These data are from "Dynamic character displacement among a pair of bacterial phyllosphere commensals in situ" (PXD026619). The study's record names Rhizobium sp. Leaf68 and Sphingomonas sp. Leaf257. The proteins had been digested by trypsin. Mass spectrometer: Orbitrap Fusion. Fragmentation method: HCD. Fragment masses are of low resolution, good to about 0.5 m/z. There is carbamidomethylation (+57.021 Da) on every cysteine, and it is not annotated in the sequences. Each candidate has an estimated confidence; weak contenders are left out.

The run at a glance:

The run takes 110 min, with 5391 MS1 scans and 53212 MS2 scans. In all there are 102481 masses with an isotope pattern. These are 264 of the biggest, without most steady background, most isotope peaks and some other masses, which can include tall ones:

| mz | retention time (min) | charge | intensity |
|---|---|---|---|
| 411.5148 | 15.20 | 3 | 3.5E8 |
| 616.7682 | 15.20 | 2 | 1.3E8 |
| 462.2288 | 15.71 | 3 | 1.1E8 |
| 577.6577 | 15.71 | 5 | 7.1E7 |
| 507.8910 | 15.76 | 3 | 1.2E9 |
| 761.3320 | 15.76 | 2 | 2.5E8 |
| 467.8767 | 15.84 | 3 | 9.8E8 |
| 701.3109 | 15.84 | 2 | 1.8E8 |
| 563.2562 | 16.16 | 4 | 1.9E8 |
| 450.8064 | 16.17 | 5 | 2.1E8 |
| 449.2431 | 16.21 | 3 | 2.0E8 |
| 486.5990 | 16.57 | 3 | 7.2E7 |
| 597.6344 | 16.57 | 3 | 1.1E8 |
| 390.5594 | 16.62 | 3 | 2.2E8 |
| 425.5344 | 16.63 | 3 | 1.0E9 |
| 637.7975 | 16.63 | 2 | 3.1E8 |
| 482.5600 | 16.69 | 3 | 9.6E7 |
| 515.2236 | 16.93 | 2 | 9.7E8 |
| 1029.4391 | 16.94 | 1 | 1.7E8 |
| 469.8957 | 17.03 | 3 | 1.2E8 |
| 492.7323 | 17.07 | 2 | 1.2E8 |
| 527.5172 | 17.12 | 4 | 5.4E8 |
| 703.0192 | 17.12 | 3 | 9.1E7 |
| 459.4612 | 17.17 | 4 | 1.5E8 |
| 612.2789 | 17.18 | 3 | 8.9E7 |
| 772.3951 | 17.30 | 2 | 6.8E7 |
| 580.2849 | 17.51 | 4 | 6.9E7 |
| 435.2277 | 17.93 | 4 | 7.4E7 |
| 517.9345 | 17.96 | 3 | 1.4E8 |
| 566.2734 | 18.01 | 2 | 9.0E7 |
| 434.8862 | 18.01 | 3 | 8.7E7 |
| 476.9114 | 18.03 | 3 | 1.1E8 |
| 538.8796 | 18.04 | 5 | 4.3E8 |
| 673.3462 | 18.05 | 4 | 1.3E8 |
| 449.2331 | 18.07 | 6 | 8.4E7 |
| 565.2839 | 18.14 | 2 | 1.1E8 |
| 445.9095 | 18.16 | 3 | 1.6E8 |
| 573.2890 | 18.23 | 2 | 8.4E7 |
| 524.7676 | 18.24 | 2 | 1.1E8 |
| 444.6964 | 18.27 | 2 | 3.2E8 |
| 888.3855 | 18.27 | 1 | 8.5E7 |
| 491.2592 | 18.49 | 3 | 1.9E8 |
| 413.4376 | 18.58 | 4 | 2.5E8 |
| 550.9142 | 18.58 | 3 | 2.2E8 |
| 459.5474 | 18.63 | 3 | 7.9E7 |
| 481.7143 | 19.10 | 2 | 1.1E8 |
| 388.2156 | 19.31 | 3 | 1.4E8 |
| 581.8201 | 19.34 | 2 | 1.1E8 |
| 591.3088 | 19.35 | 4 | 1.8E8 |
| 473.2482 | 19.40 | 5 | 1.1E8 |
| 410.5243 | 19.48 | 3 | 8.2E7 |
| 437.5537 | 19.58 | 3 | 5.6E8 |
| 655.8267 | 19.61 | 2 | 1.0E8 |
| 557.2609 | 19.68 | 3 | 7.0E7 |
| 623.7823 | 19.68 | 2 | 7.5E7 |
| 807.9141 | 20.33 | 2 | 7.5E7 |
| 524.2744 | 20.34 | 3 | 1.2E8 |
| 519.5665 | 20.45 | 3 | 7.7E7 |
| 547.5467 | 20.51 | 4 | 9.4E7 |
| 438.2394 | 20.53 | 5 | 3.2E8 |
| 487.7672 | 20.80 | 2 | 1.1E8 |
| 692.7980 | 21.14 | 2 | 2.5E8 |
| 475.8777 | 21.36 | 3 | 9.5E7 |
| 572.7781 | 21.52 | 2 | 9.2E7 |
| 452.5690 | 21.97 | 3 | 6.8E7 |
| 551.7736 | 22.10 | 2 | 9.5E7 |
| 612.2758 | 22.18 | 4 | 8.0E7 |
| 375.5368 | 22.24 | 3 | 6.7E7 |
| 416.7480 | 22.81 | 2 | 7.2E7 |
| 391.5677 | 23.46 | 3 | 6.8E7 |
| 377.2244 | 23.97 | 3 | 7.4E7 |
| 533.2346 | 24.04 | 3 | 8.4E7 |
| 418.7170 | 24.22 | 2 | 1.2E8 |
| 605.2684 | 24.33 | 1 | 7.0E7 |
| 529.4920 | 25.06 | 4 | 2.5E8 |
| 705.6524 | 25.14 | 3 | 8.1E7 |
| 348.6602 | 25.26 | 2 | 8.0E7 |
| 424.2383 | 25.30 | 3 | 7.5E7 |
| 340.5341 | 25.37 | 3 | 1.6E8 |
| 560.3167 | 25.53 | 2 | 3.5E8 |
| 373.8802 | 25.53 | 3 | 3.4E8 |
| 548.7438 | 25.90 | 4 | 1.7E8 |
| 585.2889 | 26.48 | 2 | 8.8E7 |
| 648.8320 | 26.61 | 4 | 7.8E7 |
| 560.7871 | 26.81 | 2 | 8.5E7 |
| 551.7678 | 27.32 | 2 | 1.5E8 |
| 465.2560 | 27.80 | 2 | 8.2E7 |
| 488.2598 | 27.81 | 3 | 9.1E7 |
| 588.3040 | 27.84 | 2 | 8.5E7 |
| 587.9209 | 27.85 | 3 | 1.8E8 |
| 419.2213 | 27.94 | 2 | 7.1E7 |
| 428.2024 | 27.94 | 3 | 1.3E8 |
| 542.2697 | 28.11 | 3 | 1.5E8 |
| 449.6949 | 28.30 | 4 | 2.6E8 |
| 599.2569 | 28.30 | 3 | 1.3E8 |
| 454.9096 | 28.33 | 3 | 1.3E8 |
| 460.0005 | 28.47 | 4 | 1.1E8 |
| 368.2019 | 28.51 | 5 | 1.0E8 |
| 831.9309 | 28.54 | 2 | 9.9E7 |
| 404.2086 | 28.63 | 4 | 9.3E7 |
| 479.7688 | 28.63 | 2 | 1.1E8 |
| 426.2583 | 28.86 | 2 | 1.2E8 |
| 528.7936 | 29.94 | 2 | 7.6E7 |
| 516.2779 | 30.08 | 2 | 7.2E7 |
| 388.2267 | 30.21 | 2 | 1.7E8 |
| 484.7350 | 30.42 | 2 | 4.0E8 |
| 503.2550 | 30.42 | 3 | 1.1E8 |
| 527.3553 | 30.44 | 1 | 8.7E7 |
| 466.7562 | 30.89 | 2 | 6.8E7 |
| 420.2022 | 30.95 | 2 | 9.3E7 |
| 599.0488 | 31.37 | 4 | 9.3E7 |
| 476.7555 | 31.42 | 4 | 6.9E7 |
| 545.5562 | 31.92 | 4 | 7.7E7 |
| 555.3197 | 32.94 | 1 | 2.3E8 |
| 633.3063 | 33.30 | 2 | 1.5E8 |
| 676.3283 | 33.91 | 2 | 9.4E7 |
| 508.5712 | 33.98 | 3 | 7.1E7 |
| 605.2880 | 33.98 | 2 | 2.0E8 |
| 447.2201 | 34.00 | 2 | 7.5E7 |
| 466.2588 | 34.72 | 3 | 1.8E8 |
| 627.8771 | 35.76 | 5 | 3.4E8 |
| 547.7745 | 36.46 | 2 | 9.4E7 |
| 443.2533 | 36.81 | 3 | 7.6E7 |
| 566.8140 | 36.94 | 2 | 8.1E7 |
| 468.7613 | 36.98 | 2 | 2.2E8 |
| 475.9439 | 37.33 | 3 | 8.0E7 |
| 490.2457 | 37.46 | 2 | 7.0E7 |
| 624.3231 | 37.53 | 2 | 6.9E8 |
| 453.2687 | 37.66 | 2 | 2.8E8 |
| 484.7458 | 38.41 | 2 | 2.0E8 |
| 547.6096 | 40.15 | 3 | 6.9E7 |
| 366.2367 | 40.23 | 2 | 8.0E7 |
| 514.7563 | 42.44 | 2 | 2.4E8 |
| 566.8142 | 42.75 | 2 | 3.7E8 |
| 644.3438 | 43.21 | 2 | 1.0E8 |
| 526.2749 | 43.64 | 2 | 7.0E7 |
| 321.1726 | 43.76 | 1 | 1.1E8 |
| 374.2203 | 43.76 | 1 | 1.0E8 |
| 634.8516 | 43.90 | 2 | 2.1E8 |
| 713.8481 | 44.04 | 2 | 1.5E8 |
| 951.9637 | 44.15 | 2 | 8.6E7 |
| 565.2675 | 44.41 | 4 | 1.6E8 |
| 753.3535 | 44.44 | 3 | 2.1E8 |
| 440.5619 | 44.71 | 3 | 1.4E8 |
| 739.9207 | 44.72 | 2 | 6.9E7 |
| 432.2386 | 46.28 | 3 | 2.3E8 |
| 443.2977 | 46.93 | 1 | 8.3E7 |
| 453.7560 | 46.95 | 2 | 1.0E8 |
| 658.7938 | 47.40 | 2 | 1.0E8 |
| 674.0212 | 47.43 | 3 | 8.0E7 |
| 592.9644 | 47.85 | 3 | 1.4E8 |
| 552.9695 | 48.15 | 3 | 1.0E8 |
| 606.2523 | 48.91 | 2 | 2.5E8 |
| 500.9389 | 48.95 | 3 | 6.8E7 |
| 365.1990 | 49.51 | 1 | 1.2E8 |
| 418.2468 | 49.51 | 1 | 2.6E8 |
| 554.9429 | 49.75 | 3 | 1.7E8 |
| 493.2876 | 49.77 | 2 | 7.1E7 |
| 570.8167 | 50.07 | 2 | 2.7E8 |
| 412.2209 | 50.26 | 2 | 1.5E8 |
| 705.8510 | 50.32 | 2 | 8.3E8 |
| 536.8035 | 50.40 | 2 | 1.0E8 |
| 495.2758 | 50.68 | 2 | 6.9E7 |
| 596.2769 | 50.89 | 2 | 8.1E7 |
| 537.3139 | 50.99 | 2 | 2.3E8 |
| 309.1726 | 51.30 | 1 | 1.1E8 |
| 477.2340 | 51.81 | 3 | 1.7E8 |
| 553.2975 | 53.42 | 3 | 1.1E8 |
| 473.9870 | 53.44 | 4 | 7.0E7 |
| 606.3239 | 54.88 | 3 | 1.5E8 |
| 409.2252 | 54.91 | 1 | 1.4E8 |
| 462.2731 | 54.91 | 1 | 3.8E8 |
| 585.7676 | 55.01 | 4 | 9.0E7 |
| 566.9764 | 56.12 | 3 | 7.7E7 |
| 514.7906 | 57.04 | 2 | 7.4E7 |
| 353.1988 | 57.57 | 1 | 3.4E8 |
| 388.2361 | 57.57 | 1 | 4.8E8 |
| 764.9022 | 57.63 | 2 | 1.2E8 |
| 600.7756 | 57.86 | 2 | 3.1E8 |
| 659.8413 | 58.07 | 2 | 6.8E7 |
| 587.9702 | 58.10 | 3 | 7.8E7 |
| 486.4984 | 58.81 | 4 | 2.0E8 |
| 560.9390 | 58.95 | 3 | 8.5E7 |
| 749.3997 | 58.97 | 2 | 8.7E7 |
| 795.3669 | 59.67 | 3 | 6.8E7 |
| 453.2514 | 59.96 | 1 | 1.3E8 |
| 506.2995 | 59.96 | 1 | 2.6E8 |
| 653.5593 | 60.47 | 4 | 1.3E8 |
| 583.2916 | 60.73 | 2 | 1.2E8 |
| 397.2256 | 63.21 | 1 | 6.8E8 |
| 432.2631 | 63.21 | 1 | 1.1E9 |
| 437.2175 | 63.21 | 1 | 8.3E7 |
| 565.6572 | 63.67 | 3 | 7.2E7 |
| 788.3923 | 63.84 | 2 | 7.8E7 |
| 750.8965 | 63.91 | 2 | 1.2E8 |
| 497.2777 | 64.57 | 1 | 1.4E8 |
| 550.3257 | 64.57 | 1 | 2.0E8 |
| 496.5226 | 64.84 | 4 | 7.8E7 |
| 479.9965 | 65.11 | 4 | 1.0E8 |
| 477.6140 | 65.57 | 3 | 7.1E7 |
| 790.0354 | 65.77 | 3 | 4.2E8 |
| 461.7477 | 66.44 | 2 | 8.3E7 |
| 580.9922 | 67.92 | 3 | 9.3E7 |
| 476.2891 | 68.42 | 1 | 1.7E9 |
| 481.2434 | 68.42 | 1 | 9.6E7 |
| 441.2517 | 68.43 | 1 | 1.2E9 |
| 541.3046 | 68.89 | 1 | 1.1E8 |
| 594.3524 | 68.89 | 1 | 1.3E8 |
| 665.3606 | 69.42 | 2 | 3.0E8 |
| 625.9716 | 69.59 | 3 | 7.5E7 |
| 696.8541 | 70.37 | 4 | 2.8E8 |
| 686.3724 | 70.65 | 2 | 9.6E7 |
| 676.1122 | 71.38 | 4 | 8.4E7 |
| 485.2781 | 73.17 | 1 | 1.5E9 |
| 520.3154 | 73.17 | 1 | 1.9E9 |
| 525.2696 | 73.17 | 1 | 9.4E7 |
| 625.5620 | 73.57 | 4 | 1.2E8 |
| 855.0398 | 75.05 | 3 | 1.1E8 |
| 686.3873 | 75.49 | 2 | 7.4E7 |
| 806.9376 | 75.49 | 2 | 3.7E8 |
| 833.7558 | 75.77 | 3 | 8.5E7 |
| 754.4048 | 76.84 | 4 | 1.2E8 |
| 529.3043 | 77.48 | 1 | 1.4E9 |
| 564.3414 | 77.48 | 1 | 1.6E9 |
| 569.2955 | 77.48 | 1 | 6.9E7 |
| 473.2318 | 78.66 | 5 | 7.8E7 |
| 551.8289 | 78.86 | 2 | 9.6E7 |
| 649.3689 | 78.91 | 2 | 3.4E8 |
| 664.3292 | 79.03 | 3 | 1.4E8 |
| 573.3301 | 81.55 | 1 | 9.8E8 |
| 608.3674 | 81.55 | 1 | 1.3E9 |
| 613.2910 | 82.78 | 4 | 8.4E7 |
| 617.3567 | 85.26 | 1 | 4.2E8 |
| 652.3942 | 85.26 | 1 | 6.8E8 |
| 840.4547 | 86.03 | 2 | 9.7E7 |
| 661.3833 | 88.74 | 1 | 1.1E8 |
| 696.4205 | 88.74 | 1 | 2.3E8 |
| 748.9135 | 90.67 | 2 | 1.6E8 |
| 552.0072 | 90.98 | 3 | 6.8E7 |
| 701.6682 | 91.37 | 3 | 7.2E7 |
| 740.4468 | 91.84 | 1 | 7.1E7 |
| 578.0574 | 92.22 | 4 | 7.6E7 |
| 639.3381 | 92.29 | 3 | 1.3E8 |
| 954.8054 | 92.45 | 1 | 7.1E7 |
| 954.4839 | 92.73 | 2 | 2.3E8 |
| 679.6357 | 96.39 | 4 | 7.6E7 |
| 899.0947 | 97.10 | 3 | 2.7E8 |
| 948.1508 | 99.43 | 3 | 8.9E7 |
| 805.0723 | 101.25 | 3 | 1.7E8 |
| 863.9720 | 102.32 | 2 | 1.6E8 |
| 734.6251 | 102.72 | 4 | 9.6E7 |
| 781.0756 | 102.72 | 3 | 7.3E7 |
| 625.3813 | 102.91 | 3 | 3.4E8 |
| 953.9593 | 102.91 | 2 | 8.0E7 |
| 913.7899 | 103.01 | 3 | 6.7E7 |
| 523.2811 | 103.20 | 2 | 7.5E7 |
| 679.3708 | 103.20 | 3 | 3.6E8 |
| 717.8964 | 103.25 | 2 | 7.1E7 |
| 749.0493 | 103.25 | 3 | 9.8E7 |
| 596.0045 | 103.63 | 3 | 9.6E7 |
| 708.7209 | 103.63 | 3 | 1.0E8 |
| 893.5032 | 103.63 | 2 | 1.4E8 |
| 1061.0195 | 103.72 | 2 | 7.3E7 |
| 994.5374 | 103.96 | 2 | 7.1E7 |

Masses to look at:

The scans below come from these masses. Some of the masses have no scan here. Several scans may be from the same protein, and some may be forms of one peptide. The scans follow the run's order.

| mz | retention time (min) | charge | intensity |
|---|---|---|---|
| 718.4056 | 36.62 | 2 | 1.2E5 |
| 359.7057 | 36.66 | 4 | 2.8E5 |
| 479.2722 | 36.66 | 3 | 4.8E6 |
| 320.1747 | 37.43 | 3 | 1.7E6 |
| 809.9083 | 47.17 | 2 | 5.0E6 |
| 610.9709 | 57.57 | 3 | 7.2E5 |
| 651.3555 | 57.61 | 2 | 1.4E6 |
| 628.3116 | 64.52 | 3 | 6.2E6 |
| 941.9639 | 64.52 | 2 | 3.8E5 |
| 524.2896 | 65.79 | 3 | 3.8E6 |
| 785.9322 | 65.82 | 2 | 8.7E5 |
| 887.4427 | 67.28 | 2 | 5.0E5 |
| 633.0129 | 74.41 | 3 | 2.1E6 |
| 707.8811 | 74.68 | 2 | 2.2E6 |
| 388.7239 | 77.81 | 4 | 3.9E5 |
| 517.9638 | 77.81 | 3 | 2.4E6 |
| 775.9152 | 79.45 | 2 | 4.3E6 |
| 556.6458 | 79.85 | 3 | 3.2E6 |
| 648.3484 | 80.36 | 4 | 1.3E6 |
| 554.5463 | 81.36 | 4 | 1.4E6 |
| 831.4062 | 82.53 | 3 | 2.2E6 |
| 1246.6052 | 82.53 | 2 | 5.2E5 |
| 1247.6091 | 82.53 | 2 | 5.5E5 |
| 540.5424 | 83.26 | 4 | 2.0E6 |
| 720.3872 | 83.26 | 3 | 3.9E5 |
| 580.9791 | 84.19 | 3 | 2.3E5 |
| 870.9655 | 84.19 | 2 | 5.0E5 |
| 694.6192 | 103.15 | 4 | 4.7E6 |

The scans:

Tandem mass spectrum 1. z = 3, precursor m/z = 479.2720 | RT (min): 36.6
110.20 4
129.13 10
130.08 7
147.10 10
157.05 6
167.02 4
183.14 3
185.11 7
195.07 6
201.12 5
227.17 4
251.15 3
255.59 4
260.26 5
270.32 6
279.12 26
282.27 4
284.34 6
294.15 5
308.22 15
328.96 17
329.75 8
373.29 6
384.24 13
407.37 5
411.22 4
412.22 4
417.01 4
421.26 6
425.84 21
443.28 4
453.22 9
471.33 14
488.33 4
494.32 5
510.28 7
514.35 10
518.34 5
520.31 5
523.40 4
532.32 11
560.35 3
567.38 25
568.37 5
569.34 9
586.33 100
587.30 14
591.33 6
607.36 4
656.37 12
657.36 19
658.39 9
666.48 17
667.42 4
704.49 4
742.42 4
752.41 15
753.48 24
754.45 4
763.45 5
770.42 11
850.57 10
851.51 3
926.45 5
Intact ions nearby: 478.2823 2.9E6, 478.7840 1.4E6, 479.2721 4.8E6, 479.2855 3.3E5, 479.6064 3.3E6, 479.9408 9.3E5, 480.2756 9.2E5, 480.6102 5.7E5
Fragment annotation:
- 586.33: b5+
- 567.38: y5+
- 753.48: y7+
- 425.84: y8++
- 666.48: y6+
- 752.41: b7-H2O+
- 587.30: b5+ isotope
- 471.33: b4+
- 384.24: b3+
- 532.32: b10++
- 770.42: b7+
- 850.57: y8+
- 147.10: y1+
- 129.13: a1+ or y1-H2O+
- 453.22: b4-H2O+
- 569.34: b5-NH3+
- 510.28: y4+
- 270.32: b2+
- 373.29: y3+
- 926.45: b9+
- 260.26: y2+
- 443.28: a4+
- 667.42: y6+ isotope
- 754.45: y7+ isotope
- 110.20: imm. H
Plausible peptides:
1. RINSDPSVGHLLK: 99%

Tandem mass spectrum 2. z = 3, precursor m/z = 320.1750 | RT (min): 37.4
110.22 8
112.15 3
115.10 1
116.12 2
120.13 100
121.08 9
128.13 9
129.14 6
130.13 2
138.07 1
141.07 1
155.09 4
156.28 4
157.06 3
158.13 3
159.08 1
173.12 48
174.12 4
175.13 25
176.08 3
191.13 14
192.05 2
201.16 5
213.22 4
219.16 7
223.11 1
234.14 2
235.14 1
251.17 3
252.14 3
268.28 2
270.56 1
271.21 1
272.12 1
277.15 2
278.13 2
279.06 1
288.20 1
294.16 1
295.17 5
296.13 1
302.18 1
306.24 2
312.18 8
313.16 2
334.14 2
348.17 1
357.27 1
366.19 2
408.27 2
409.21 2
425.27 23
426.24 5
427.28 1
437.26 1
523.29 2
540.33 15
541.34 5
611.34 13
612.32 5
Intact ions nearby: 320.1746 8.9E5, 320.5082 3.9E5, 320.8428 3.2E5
Fragment annotation:
- 120.13: imm. F
- 173.12: a2+
- 175.13: y1+
- 425.27: y3+
- 540.33: y4+
- 611.34: y5+
- 312.18: y2+
- 110.22: imm. H
- 426.24: y3+ isotope
- 612.32: y5+ isotope
- 541.34: y4+ isotope
- 201.16: b2+
- 295.17: y2-NH3+
- 158.13: y1-NH3+
- 523.29: y4-NH3+
Plausible peptides:
1. TVFADLHR: 90%

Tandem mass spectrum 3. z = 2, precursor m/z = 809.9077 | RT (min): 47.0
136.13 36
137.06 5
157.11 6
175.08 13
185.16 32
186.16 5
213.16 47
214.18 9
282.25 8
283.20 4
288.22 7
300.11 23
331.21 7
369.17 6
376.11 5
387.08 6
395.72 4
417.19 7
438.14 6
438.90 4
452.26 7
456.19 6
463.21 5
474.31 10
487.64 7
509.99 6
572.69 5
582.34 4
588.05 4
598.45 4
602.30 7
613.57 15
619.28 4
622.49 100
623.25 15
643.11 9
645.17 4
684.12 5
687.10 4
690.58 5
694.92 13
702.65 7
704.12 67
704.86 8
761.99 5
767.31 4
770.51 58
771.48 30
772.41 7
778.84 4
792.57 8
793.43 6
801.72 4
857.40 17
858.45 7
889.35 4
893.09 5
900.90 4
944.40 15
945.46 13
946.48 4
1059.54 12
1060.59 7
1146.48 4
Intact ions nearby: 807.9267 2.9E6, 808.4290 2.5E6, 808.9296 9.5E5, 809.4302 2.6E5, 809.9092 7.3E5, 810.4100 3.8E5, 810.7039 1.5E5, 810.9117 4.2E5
Fragment annotation:
- 622.49: y12++
- 704.12: y13++
- 770.51: y7+
- 213.16: b2+
- 136.13: imm. Y
- 185.16: a2+
- 771.48: y7+ isotope
- 857.40: y8+
- 944.40: y9+
- 613.57: y12-H2O++
- 175.08: y1+
- 694.92: y13-H2O++
- 1059.54: y10+
- 858.45: y8+ isotope
- 1060.59: y10+ isotope
- 288.22: y2+
- 602.30: y5+
- 417.19: y3+
- 157.11: y1-H2O+
- 376.11: b3+
- 946.48: b9+
- 1146.48: y11+
Plausible peptides:
1. VLYPSDSSPAGQELR: 99%

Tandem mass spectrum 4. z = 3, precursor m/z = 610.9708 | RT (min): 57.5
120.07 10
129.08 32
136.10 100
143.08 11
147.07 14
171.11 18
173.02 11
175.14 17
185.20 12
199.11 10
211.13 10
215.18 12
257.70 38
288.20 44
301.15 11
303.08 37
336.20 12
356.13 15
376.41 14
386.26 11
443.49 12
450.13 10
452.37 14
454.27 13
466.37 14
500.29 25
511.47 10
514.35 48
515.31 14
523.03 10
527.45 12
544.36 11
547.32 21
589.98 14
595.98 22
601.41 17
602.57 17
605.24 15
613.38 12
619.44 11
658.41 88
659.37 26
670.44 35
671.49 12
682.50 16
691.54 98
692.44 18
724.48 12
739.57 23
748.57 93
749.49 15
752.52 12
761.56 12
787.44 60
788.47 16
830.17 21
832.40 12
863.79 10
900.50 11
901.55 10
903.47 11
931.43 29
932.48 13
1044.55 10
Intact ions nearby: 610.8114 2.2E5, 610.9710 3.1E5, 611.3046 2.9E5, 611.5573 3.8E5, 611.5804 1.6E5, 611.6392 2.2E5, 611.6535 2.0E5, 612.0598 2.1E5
Fragment annotation:
- 136.10: imm. Y
- 691.54: y12++
- 748.57: y13++
- 658.41: y6+
- 787.44: y7+
- 514.35: y4+
- 288.20: y2+
- 257.70: y4++
- 931.43: b8+
- 500.29: y9++
- 547.32: b5+
- 830.17: y14++
- 175.14: y1+
- 601.41: y5+
- 788.47: y7+ isotope
- 605.24: p-H2O+++
- 515.31: y4+ isotope
- 466.37: b8++
- 932.48: b8+ isotope
- 336.20: b3+
- 832.40: b7+
- 173.02: b2+
- 900.50: y8+
- 523.03: b9++
- 1044.55: b9+
- 450.13: b4+
Plausible peptides:
1. DGYNPREVIEGSPELR: 99%

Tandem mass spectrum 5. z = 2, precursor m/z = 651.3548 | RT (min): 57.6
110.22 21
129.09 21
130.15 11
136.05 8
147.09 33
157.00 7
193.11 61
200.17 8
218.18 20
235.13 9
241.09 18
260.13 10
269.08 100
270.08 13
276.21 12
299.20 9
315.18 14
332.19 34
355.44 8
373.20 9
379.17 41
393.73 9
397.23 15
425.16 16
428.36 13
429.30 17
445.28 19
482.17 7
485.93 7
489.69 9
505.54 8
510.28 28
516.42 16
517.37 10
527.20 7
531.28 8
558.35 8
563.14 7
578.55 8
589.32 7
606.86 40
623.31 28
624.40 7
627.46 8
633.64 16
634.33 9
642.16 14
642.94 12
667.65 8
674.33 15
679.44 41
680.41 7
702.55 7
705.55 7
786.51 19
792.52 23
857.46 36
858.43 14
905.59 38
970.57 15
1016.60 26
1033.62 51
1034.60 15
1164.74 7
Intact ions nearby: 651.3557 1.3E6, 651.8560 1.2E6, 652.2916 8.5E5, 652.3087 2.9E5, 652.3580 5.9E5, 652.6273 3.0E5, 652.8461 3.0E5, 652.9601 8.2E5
Fragment annotation:
- 269.08: b2+
- 1033.62: y9+
- 379.17: b3-H2O+
- 679.44: y6+
- 905.59: y8+
- 857.46: b7+
- 332.19: y3+
- 147.09: y1+
- 510.28: b4+
- 623.31: b5+
- 1016.60: y9-NH3+
- 792.52: y7+
- 129.09: y1-H2O+
- 218.18: y2+
- 445.28: y4+
- 786.51: b6+
- 241.09: a2+
- 429.30: b7++
- 516.42: y5+
- 397.23: b3+
- 970.57: b8+
- 1034.60: y9+ isotope
- 315.18: y3-NH3+
- 858.43: b7+ isotope
- 428.36: y4-NH3+
- 393.73: b6++
- 578.55: b10++
- 200.17: y2-H2O+
- 136.05: imm. Y
- 1164.74: y10+
- 482.17: a4+
- 485.93: b8++
- 624.40: b5+ isotope
- 680.41: y6+ isotope
Plausible peptides:
1. HMQLIYAINAK: 99%

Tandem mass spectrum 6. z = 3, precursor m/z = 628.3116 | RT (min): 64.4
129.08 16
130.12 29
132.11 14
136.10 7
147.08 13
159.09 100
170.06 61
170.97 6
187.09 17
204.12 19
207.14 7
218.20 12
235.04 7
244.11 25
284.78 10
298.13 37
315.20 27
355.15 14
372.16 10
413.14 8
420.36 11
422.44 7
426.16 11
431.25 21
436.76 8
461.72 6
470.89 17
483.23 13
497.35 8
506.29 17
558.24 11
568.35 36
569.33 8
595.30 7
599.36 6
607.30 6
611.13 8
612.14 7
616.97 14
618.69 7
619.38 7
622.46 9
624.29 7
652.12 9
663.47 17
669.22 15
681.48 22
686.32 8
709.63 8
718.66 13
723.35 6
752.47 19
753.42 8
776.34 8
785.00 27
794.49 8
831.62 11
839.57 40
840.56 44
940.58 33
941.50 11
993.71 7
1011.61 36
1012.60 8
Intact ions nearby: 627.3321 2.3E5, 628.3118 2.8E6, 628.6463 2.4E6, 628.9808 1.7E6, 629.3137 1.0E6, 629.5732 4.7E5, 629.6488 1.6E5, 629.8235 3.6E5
Fragment annotation:
- 159.09: imm. W
- 839.57: y8+
- 298.13: b2-NH3+
- 1011.61: y10+
- 568.35: y5+
- 940.58: y9+
- 130.12: y1-NH3+
- 315.20: b2+
- 785.00: y15++
- 681.48: y6+
- 431.25: y4+
- 752.47: y7+
- 663.47: y13++ or y6-H2O+
- 506.29: y10++
- 470.89: y9++
- 129.08: y1-H2O+
- 669.22: b6-NH3+
- 147.08: y1+
- 218.20: y2+
- 420.36: y8++
- 558.24: b4+
- 941.50: y9+ isotope
- 284.78: y5++
- 622.46: p-H2O+++
- 686.32: b6+
- 753.42: y7+ isotope
- 497.35: y10-H2O++
- 1012.60: y10+ isotope
- 569.33: y5+ isotope
- 599.36: y11++
Plausible peptides:
1. WQDQAGWATSAIHNVAK: 99%

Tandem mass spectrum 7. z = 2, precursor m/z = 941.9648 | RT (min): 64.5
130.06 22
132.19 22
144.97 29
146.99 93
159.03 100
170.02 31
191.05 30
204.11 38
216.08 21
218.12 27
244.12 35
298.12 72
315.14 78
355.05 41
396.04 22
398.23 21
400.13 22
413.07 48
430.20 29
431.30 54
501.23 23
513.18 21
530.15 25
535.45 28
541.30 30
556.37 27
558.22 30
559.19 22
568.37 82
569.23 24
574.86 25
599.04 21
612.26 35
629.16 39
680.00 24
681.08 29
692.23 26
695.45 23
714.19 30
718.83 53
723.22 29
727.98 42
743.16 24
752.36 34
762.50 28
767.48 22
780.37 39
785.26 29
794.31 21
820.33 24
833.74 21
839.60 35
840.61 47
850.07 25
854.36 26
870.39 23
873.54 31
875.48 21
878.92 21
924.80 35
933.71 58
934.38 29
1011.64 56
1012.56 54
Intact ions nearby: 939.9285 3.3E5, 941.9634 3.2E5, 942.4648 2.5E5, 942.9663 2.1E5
Same neutral mass as scan 6, at another charge and at about the same time. Shared peaks include that scan's b4+, y1+, y2+, y4+, y5+, y7+, y8+ and y10+.
Fragment annotation:
- 146.99: y1+
- 568.37: y5+
- 315.14: b2+
- 298.12: b2-NH3+
- 1011.64: y10+
- 431.30: y4+
- 413.07: b3-NH3+ or y4-H2O+
- 629.16: b5+
- 839.60: y8+
- 612.26: b5-NH3+
- 752.36: y7+
- 541.30: b4-NH3+
- 558.22: b4+
- 430.20: b3+
- 218.12: y2+
- 854.36: b7-H2O+
- 530.15: a4+
- 569.23: y5+ isotope
- 130.06: y1-NH3+
Plausible peptides:
1. WQDQAGWATSAIHNVAK: 99%

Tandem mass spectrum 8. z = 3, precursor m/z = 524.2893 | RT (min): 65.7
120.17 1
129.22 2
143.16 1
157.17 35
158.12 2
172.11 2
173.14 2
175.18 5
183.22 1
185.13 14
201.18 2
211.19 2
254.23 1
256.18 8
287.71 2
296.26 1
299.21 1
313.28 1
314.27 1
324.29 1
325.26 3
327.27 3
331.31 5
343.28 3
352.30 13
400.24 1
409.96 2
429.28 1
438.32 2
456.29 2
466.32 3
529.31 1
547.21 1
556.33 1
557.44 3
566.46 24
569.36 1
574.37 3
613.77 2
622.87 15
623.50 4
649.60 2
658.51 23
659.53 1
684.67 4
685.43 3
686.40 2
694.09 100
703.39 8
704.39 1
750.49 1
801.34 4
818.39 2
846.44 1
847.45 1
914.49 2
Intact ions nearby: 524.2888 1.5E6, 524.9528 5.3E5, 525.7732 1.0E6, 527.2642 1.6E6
Fragment annotation:
- 694.09: y13++
- 157.17: a2+ or y1-H2O+
- 566.46: y10++
- 658.51: y12++
- 622.87: y11++
- 185.13: b2+
- 352.30: y6++
- 256.18: b3+
- 703.39: y6+
- 175.18: y1+
- 331.31: y2+
- 327.27: b4+
- 466.32: y8++
- 574.37: y5+
- 914.49: y8-NH3+
- 704.39: y6+ isotope
Plausible peptides:
1. AIAAISLIDEGGERR: 99%

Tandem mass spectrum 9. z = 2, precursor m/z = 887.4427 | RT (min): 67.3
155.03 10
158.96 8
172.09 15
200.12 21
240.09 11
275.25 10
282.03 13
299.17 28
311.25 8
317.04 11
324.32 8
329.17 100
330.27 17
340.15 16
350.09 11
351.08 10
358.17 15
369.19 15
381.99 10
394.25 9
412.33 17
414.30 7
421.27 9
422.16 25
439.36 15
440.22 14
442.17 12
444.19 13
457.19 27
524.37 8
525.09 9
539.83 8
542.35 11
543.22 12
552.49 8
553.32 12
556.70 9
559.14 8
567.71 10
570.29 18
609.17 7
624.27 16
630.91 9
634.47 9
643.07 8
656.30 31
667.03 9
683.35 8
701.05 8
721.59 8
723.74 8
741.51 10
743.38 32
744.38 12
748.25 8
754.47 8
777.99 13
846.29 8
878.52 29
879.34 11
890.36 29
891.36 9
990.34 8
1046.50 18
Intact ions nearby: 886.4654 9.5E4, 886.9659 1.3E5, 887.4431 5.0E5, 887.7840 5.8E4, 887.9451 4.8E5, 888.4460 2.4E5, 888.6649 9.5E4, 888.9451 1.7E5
Fragment annotation:
- 329.17: y3+
- 743.38: y7+
- 656.30: y6+
- 890.36: y8+
- 878.52: p-H2O++
- 299.17: b3+
- 457.19: b5+
- 200.12: b2+
- 570.29: b6+
- 1046.50: y10+
- 624.27: b7-NH3+
- 358.17: a4+
- 172.09: a2+
- 369.19: b4-NH3+
- 444.19: y4+
- 553.32: b6-NH3+
- 744.38: y7+ isotope
- 542.35: a6+
- 891.36: y8+ isotope
- 559.14: y5+
- 311.25: y3-H2O+
Plausible peptides:
1. QAVSAIASGVFSPDDPGR: 99%

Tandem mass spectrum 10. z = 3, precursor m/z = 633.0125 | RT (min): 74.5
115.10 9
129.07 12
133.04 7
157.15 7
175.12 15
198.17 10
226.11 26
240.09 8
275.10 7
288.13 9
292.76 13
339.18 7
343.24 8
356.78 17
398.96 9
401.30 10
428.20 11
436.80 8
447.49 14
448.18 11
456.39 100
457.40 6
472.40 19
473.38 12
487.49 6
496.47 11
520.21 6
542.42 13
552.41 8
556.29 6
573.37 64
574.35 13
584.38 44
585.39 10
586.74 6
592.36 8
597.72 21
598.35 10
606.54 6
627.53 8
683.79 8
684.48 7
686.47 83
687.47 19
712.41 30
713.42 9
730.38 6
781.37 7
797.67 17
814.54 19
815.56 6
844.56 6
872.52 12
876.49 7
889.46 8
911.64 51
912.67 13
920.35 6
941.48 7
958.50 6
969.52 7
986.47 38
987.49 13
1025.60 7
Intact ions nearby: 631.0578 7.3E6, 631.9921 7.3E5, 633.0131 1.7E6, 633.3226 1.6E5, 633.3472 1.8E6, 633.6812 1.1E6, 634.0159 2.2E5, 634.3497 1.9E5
Fragment annotation:
- 456.39: y8++ or b3+
- 686.47: y6+
- 573.37: y5+
- 911.64: y8+
- 584.38: b4+
- 986.47: b7+
- 712.41: b5+
- 687.47: y6+ isotope
- 472.40: y4+
- 814.54: y7+
- 356.78: b5++
- 175.12: y1+
- 447.49: y8-H2O++
- 542.42: b8++
- 574.35: y5+ isotope
- 292.76: b4++
- 987.49: b7+ isotope
- 912.67: y8+ isotope
- 129.07: a1+
- 872.52: b6+
- 585.39: b4+ isotope
- 401.30: y3+
- 288.13: y2+
- 398.96: y7-H2O++
- 343.24: b2+
- 436.80: b6++
- 157.15: y1-H2O+
- 969.52: b7-NH3+
- 1025.60: y9+
- 606.54: b9++
- 815.56: y7+ isotope
Plausible peptides:
1. RWLQQCNPQLTALIR: 99%

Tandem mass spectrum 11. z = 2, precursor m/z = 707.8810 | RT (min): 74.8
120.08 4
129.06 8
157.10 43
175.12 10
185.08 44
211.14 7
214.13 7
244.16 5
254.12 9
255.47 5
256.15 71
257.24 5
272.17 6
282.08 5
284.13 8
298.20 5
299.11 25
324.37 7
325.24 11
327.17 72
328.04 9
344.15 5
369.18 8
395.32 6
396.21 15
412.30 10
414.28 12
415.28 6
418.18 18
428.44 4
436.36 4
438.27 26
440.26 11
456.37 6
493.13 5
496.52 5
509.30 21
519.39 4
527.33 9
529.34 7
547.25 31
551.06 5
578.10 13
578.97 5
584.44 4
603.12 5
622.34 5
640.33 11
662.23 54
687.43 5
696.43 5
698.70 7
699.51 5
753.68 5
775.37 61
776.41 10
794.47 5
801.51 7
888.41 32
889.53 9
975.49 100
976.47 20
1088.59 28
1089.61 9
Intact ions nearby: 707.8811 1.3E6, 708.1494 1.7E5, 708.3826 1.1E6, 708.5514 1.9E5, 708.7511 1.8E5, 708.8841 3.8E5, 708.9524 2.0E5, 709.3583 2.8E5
Against scan 8, this peptide measures about 156.10 Da lighter. Recurring here: that scan's b2+, b3+, b4+ and y1+. Moved by the same mass: that scan's y5+ to 418.18 (y4+ here), y6+ to 547.25 (y5+ here).
Fragment annotation:
- 975.49: y9+
- 327.17: b4+
- 256.15: b3+
- 775.37: y7+
- 662.23: y6+
- 185.08: b2+
- 157.10: a2+ or y1-H2O+
- 888.41: y8+
- 547.25: y5+
- 1088.59: y10+
- 299.11: a4+
- 509.30: b6-H2O+
- 976.47: y9+ isotope
- 418.18: y4+
- 640.33: b7+
- 440.26: b5+
- 776.41: y7+ isotope
- 412.30: a5+
- 175.12: y1+
- 527.33: b6+
- 1089.61: y10+ isotope
- 889.53: y8+ isotope
- 622.34: b7-H2O+
- 344.15: y3-NH3+
Plausible peptides:
1. AIAAISLIDEGGER: 99%

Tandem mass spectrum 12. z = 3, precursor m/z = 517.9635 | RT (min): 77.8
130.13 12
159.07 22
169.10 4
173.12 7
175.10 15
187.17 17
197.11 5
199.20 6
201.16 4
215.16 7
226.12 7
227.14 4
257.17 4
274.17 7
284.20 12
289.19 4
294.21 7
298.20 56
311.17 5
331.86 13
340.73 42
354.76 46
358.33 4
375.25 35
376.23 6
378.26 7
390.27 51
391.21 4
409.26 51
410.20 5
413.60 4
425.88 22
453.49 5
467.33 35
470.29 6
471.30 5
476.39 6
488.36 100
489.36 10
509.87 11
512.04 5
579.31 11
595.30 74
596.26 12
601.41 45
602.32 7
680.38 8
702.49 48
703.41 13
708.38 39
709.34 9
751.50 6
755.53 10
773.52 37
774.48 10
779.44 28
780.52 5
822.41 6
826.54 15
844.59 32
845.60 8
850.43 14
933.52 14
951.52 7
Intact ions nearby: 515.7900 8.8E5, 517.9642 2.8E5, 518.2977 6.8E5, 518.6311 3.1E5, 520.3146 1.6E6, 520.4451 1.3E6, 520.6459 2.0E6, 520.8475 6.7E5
Fragment annotation:
- 488.36: y4+
- 595.30: b4+
- 298.20: b4++
- 390.27: b6++
- 409.26: b3+
- 702.49: y6+
- 354.76: b5++
- 601.41: y5+
- 708.38: b5+
- 773.52: y7+
- 375.25: y3+
- 467.33: b8-H2O++
- 844.59: y8+
- 779.44: b6+
- 425.88: b7++
- 159.07: imm. W
- 826.54: y8-H2O+
- 175.10: y1+
- 933.52: b8-H2O+
- 850.43: b7+
- 703.41: y6+ isotope
- 596.26: b4+ isotope
- 284.20: b7+++
- 755.53: y7-H2O+
- 489.36: y4+ isotope
- 774.48: y7+ isotope
- 709.34: b5+ isotope
- 845.60: y8+ isotope
- 951.52: b8+
- 274.17: y2+
- 378.26: y7-H2O++
- 602.32: y5+ isotope
- 294.21: b2+
- 476.39: b8++
- 376.23: y3+ isotope
- 780.52: b6+ isotope
- 410.20: b3+ isotope
- 358.33: y3-NH3+
- 257.17: y2-NH3+
Plausible peptides:
1. RHDWLAATILTVR: 99%

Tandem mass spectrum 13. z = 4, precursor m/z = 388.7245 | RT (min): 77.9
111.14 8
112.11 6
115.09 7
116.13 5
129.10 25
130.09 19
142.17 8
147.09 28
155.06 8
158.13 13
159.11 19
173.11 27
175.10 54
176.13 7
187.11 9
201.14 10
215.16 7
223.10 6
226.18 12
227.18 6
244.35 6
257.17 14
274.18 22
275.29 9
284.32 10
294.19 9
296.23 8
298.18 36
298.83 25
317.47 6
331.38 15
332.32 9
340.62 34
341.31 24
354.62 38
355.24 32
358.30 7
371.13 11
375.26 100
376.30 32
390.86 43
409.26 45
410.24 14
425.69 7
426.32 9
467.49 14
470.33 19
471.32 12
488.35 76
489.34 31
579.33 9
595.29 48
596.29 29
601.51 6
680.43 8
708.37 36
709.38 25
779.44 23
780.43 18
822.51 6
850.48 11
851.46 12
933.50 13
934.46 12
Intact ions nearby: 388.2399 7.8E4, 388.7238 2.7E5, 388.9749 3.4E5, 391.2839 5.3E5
Same neutral mass as scan 12, at another charge and at about the same time. The peaks in common include scan 12's b6+, b7+, b7++, y1+, y2+, y3+, y4+ and y5+.
Fragment annotation:
- 375.26: y3+
- 488.35: y4+
- 175.10: y1+
- 595.29: b4+
- 409.26: b3+
- 354.62: b5++
- 298.18: b4++
- 708.37: b5+
- 376.30: y3+ isotope
- 489.34: y4+ isotope
- 129.10: a1+
- 779.44: b6+
- 274.18: y2+
- 159.11: imm. W
- 470.33: y4-H2O+ or y9-H2O++
- 257.17: y2-NH3+
- 467.49: b8-H2O++
- 410.24: b3+ isotope
- 158.13: y1-NH3+
- 933.50: b8-H2O+
- 850.48: b7+
- 294.19: b2+
- 680.43: b12-H2O++ or a5+
- 425.69: b7++
- 358.30: y3-NH3+
- 601.51: y5+
Plausible peptides:
1. RHDWLAATILTVR: 99%

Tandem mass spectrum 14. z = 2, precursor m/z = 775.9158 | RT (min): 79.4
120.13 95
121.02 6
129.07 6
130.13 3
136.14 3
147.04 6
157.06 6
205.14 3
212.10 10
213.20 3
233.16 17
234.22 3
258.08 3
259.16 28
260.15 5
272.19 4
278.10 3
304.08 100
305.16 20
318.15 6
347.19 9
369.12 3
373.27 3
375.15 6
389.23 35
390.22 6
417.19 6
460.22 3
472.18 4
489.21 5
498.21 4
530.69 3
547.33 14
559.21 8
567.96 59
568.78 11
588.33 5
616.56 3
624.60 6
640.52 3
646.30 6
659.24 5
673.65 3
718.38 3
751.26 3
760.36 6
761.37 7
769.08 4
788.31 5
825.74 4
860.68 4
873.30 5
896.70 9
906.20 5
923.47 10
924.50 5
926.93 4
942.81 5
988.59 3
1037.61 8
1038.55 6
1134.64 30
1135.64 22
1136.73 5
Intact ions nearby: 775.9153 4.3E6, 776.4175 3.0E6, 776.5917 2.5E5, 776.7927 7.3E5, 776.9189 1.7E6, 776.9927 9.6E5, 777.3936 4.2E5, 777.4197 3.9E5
Fragment annotation:
- 304.08: b3+
- 120.13: imm. F
- 567.96: y10++
- 389.23: a4+
- 1134.64: y10+
- 259.16: y2-NH3+
- 1135.64: y10+ isotope
- 547.33: y5+
- 923.47: y8+
- 347.19: y3+
- 1037.61: y9+
- 760.36: y7+
- 417.19: b4+
- 147.04: y1+
- 157.06: b2+
- 1038.55: y9+ isotope
- 646.30: y6+
- 924.50: y8+ isotope
- 258.08: y2-H2O+
- 460.22: y4+
- 136.14: imm. Y
Plausible peptides:
1. VGFIPNYNVSLAEK: 99%

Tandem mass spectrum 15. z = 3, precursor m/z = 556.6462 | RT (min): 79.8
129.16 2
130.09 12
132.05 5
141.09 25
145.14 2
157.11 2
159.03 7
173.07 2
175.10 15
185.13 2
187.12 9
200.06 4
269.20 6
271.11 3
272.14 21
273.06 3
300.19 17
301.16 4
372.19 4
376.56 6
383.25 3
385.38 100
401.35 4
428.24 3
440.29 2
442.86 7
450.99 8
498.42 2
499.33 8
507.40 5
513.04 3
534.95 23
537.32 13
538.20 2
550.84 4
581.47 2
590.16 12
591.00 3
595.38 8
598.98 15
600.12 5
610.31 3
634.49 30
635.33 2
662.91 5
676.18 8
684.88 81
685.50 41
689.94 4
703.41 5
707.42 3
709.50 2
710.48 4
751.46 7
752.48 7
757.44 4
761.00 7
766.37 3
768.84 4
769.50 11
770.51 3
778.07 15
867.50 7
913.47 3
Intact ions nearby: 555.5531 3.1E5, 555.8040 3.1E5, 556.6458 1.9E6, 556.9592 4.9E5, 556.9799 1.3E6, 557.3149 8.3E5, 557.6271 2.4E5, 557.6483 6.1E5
Fragment annotation:
- 385.38: y6++
- 684.88: y12++
- 634.49: y11++
- 534.95: y9++
- 272.14: a2+ or y2-H2O+
- 300.19: b2+
- 778.07: y13++
- 598.98: y10++
- 175.10: y1+
- 590.16: y10-H2O++ or y10-NH3++
- 769.50: y6+
- 159.03: imm. W
- 751.46: y6-H2O+
- 442.86: y7++
- 689.94: b12++
- 401.35: b3+
- 383.25: b3-H2O+
- 770.51: y6+ isotope
Plausible peptides:
1. LWTAQAIDPIRLDR: 99%

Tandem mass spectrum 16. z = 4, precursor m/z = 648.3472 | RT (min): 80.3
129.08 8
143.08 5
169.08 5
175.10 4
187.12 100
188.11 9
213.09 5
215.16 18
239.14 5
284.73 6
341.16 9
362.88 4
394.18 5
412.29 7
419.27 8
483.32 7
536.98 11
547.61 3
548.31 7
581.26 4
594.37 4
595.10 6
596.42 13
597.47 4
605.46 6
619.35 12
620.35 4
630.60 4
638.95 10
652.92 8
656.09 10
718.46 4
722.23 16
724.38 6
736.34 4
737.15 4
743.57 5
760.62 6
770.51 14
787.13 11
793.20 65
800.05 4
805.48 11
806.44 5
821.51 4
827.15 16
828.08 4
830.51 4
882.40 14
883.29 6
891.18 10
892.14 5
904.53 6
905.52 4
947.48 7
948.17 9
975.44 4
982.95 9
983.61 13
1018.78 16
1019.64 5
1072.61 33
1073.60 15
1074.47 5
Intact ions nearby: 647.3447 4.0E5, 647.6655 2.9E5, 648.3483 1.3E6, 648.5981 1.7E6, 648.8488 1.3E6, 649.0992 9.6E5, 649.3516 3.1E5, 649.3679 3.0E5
Fragment annotation:
- 187.12: a2+
- 793.20: y22+++
- 1072.61: y10+
- 215.16: b2+
- 1018.78: y19++
- 827.15: y15++
- 722.23: y20+++
- 1073.60: y10+ isotope
- 770.51: y14++
- 596.42: b17+++ or y11-H2O++
- 619.35: y5+
- 805.48: y7+
- 536.98: y10++
- 656.09: y12++
- 891.18: y16++
- 982.95: y18++
- 419.27: y3+
- 548.31: y4+
- 947.48: y17++
- 904.53: y8+
- 605.46: y11++
- 806.44: y7+ isotope
- 175.10: y1+
- 620.35: y5+ isotope
- 905.52: y8+ isotope
- 718.46: y6+
- 975.44: y9+
Plausible peptides:
1. TLPDKAAIQLNDTHPAVSVAELMR: 99%

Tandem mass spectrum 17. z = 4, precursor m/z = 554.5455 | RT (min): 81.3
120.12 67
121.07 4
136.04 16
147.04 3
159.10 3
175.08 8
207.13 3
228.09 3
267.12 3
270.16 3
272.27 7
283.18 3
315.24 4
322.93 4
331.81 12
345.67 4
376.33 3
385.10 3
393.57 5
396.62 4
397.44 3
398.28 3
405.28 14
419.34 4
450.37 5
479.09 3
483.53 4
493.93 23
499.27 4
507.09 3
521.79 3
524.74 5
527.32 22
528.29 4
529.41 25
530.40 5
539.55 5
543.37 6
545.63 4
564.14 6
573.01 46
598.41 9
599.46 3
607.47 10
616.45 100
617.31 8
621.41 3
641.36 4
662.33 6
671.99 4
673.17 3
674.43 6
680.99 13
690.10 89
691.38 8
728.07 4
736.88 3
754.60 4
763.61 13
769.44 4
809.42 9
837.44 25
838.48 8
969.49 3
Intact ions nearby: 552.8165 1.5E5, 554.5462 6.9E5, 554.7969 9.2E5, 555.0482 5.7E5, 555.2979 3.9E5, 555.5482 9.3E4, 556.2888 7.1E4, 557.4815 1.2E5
Fragment annotation:
- 616.45: y11++
- 690.10: y12++
- 120.12: imm. F
- 573.01: y10++
- 529.41: y9++
- 837.44: b6+
- 493.93: y8++
- 527.32: b4+
- 136.04: imm. Y
- 763.61: y13++
- 680.99: y12-H2O++ or b17+++
- 607.47: y11-H2O++
- 809.42: a6+
- 838.48: b6+ isotope
- 175.08: y1+
- 543.37: y4+
- 528.29: b4+ isotope
- 641.36: y5-NH3+
- 345.67: b5++
- 769.44: y6-NH3+
- 270.16: b2+
Plausible peptides:
1. LRQEYFFSSASIQDIVRR: 50%
2. LRQEYFFSSASLQDIVRR: 50%
Leucine and isoleucine cannot be told apart here.

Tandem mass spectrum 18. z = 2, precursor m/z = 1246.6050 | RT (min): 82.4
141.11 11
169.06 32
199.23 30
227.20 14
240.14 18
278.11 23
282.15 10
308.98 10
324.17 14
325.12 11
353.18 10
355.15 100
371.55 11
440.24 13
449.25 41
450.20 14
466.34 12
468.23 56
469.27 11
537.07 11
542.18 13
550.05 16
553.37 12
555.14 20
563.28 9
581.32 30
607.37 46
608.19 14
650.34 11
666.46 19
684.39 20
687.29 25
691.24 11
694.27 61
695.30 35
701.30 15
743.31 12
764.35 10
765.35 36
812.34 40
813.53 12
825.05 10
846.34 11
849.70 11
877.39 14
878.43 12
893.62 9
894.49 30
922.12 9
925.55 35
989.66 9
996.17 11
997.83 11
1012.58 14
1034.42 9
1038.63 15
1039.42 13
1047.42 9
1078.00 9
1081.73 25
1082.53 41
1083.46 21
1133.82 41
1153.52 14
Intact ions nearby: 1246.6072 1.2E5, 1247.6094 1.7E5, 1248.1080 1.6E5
Fragment annotation:
- 694.27: y7+ or b7+
- 607.37: y6+
- 449.25: y4+
- 1082.53: y11+
- 1133.82: y23++
- 765.35: y8+
- 581.32: b6+
- 199.23: a2+
- 894.49: y9+
- 278.11: y2+
- 1083.46: y11+ isotope
- 666.46: a7+
- 550.05: y5+
- 1038.63: b10+
- 1153.52: y12+
- 227.20: b2+
- 608.19: y6+ isotope
- 450.20: y4+ isotope
- 877.39: y9-NH3+
- 324.17: b3+
- 466.34: b5+
- 553.37: a6+
- 563.28: b6-H2O+
Plausible peptides:
1. IIPAADLSEQISTAGMEASGTGNMK: 99%

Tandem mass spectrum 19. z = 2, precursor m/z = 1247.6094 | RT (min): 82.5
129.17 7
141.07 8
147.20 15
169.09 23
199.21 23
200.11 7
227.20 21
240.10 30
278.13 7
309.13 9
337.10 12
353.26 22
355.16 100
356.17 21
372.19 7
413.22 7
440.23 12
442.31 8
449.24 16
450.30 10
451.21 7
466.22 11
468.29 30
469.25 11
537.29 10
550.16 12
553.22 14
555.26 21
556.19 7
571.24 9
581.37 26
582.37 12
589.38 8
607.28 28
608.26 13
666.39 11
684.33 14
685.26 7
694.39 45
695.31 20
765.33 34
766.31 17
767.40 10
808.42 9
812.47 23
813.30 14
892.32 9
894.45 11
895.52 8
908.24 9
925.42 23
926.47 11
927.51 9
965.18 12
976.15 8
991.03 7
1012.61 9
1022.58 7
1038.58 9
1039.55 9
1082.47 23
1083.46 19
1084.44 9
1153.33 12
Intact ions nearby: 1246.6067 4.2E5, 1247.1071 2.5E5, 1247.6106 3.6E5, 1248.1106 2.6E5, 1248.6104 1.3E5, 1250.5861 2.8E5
Fragment annotation:
- 694.39: b7+ or y7+
- 765.33: y8+
- 607.28: y6+
- 581.37: b6+
- 1082.47: y11+
- 199.21: a2+
- 227.20: b2+
- 1083.46: y11+ isotope
- 766.31: y8+ isotope
- 449.24: y4+
- 147.20: y1+
- 608.26: y6+ isotope
- 582.37: b6+ isotope
- 550.16: y5+
- 894.45: y9+
- 666.39: a7+
- 466.22: b5+
- 1038.58: b10+
- 895.52: y9+ isotope
- 129.17: y1-H2O+
- 278.13: y2+
Plausible peptides:
1. IIPAADLSEQISTAGMEASGTGNMK isolated at M+2: 99%

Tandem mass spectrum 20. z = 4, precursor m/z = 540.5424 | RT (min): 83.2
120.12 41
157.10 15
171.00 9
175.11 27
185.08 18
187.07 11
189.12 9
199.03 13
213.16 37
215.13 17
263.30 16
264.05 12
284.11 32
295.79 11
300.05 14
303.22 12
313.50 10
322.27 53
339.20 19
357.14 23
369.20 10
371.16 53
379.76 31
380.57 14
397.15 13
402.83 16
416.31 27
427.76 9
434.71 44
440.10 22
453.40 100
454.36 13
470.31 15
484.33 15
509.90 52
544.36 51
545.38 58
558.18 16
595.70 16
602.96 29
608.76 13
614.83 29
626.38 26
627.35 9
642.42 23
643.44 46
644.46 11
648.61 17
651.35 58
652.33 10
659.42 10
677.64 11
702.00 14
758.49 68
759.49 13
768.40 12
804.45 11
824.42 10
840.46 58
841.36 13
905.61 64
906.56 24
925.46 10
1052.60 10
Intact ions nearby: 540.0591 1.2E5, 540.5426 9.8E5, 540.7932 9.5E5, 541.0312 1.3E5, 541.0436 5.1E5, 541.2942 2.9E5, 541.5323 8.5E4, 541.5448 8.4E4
Fragment annotation:
- 453.40: y7++
- 758.49: y6+
- 905.61: y7+
- 651.35: y11++
- 840.46: b8-H2O+
- 545.38: y9++
- 322.27: y5++
- 509.90: y8++
- 544.36: y4+
- 643.44: y5+
- 434.71: y11+++
- 120.12: imm. F
- 379.76: y6++
- 602.96: y10++
- 175.11: y1+
- 416.31: y3+
- 626.38: y5-NH3+
- 906.56: y7+ isotope
- 157.10: y1-H2O+
- 759.49: y6+ isotope
- 199.03: b2-H2O+
- 841.36: b8-H2O+ isotope
- 303.22: y2+
- 644.46: y5+ isotope
- 677.64: y18+++
- 189.12: a2+
- 627.35: y5-NH3+ isotope
Plausible peptides:
1. ESSGLRIDPDALFDVQIKR: 99%

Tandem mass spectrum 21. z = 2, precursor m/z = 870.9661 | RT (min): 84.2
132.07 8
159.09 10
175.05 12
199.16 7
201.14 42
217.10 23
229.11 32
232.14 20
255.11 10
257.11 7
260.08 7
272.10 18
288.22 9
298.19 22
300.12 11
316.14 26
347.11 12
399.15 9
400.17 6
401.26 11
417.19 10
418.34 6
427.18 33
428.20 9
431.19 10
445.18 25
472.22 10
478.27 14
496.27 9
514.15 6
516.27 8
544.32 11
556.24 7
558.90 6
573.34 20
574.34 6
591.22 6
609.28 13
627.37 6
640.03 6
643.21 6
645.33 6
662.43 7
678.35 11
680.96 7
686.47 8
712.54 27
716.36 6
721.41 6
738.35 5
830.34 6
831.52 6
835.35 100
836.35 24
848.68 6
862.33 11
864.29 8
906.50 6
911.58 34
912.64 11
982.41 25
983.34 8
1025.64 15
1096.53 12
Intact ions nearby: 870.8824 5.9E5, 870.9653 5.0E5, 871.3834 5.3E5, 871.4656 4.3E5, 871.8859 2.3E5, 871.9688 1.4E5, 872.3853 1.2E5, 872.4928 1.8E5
Compared with scan 10, this peptide measures about 156.10 Da lighter. Shared peaks include scan 10's y1+, y2+, y3+, y4+, y5+, y6+, y8+ and y9+. Shifted by that mass: scan 10's b4+ to 428.20 (b3+ here), b5+ to 556.24 (b4+ here), b6+ to 716.36 (b5+ here), b7+ to 830.34 (b6+ here).
Fragment annotation:
- 911.58: y8+
- 712.54: y12-H2O++
- 573.34: y5+
- 272.10: a2+
- 1025.64: y9+
- 175.05: y1+
- 300.12: b2+
- 401.26: y3+
- 912.64: y8+ isotope
- 472.22: y4+
- 428.20: b3+
- 288.22: y2+
- 686.47: y6+
- 556.24: b4+
- 721.41: y12++
- 830.34: b6+
- 574.34: y5+ isotope
- 716.36: b5+
Plausible peptides:
1. WLQQCNPQLTALIR: 99%

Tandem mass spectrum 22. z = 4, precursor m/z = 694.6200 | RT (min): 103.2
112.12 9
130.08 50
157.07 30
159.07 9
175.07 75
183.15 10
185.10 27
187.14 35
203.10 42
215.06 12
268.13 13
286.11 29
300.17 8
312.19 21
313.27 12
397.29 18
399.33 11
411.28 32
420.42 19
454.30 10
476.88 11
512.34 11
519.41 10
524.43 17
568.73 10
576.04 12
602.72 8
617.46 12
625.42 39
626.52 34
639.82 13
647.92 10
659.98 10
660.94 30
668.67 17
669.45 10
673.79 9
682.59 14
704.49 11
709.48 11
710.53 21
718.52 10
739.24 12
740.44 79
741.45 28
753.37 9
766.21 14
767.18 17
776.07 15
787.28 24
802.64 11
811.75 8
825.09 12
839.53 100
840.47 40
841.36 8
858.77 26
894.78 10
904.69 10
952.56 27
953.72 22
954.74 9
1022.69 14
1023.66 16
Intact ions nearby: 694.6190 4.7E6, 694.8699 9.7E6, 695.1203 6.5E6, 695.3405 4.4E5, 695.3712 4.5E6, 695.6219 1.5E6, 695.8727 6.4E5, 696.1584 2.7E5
Fragment annotation:
- 839.53: y7+
- 740.44: y6+
- 175.07: y1+
- 203.10: b2+
- 840.47: y7+ isotope
- 625.42: y5+
- 411.28: y3+
- 741.45: y6+ isotope
- 185.10: b2-H2O+
- 952.56: y8+
- 312.19: y2+
- 710.53: y13++
- 420.42: y7++
- 524.43: y4+
- 1023.66: y9+
- 1022.69: y19++
- 739.24: y14++
- 476.88: y8++
- 512.34: y9++
- 704.49: a7+
- 718.52: b14-H2O++
- 904.69: y17++
Plausible peptides:
1. TTTITTLHVDDTGPLADAIVDTLVHR: 99%

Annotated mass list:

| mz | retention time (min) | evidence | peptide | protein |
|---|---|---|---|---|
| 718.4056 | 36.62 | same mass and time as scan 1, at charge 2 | RINSDPSVGHLLK | Alpha-1,4 glucan phosphorylase (A0ABU5LS74) |
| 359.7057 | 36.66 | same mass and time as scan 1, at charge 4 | RINSDPSVGHLLK | Alpha-1,4 glucan phosphorylase (A0ABU5LS74) |
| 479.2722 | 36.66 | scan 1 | RINSDPSVGHLLK | Alpha-1,4 glucan phosphorylase (A0ABU5LS74) |
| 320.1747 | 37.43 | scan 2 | TVFADLHR | Alpha-1,4 glucan phosphorylase (A0ABU5LS74) |
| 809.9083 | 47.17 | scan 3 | VLYPSDSSPAGQELR | Alpha-1,4 glucan phosphorylase (A0ABU5LS74) |
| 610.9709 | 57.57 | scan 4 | DGYNPREVIEGSPELR | Alpha-1,4 glucan phosphorylase (A0ABU5LS74) |
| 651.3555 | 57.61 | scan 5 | HMQLIYAINAK | Alpha-1,4 glucan phosphorylase (A0ABU5LS74) |
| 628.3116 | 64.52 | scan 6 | WQDQAGWATSAIHNVAK | Alpha-1,4 glucan phosphorylase (A0ABU5LS74) |
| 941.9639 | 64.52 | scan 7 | WQDQAGWATSAIHNVAK | Alpha-1,4 glucan phosphorylase (A0ABU5LS74) |
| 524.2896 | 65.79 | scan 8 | AIAAISLIDEGGERR | Alpha-1,4 glucan phosphorylase (A0ABU5LS74) |
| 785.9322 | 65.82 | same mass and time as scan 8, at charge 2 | AIAAISLIDEGGERR | Alpha-1,4 glucan phosphorylase (A0ABU5LS74) |
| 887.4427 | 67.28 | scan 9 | QAVSAIASGVFSPDDPGR | Alpha-1,4 glucan phosphorylase (A0ABU5LS74) |
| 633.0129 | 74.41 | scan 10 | RWLQQCNPQLTALIR | Alpha-1,4 glucan phosphorylase (A0ABU5LS74) |
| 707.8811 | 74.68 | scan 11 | AIAAISLIDEGGER | Alpha-1,4 glucan phosphorylase (A0ABU5LS74) |
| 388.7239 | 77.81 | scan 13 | RHDWLAATILTVR | Alpha-1,4 glucan phosphorylase (A0ABU5LS74) |
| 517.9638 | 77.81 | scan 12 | RHDWLAATILTVR | Alpha-1,4 glucan phosphorylase (A0ABU5LS74) |
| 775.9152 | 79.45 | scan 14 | VGFIPNYNVSLAEK | Alpha-1,4 glucan phosphorylase (A0ABU5LS74) |
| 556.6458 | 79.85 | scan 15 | LWTAQAIDPIRLDR | Alpha-1,4 glucan phosphorylase (A0ABU5LS74) |
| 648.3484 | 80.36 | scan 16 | TLPDKAAIQLNDTHPAVSVAELMR | Alpha-1,4 glucan phosphorylase (A0ABU5LS74) |
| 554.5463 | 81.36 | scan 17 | LRQEYFFSSASIQDIVRR (I or L uncertain) | Alpha-1,4 glucan phosphorylase (A0ABU5LS74) |
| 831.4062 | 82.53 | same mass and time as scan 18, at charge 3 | IIPAADLSEQISTAGMEASGTGNMK | Alpha-1,4 glucan phosphorylase (A0ABU5LS74) |
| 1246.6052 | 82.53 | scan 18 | IIPAADLSEQISTAGMEASGTGNMK | Alpha-1,4 glucan phosphorylase (A0ABU5LS74) |
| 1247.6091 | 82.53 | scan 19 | IIPAADLSEQISTAGMEASGTGNMK isolated at M+2 | Alpha-1,4 glucan phosphorylase (A0ABU5LS74) |
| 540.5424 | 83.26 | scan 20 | ESSGLRIDPDALFDVQIKR | Alpha-1,4 glucan phosphorylase (A0ABU5LS74) |
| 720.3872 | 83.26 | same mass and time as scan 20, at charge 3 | ESSGLRIDPDALFDVQIKR | Alpha-1,4 glucan phosphorylase (A0ABU5LS74) |
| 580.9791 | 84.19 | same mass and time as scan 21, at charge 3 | WLQQCNPQLTALIR | Alpha-1,4 glucan phosphorylase (A0ABU5LS74) |
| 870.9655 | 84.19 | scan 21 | WLQQCNPQLTALIR | Alpha-1,4 glucan phosphorylase (A0ABU5LS74) |
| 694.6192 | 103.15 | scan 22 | TTTITTLHVDDTGPLADAIVDTLVHR | Alpha-1,4 glucan phosphorylase (A0ABU5LS74) |

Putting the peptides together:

- Scans 1, 2, 3, 4, 5, 6, 7, 8, 9, 10, 11, 12, 13, 14, 15, 16, 17, 18, 19, 20, 21 and 22: 19 peptides of Alpha-1,4 glucan phosphorylase (N4G62_12040, A0ABU5LS74, Sphingomonas sanguinis). These scans cover residues 2-27, 37-49, 233-246, 268-300, 310-333, 381-391, 406-420, 448-455, 472-486, 533-551, 611-662, 706-739 and 773-789 of its 810 residues.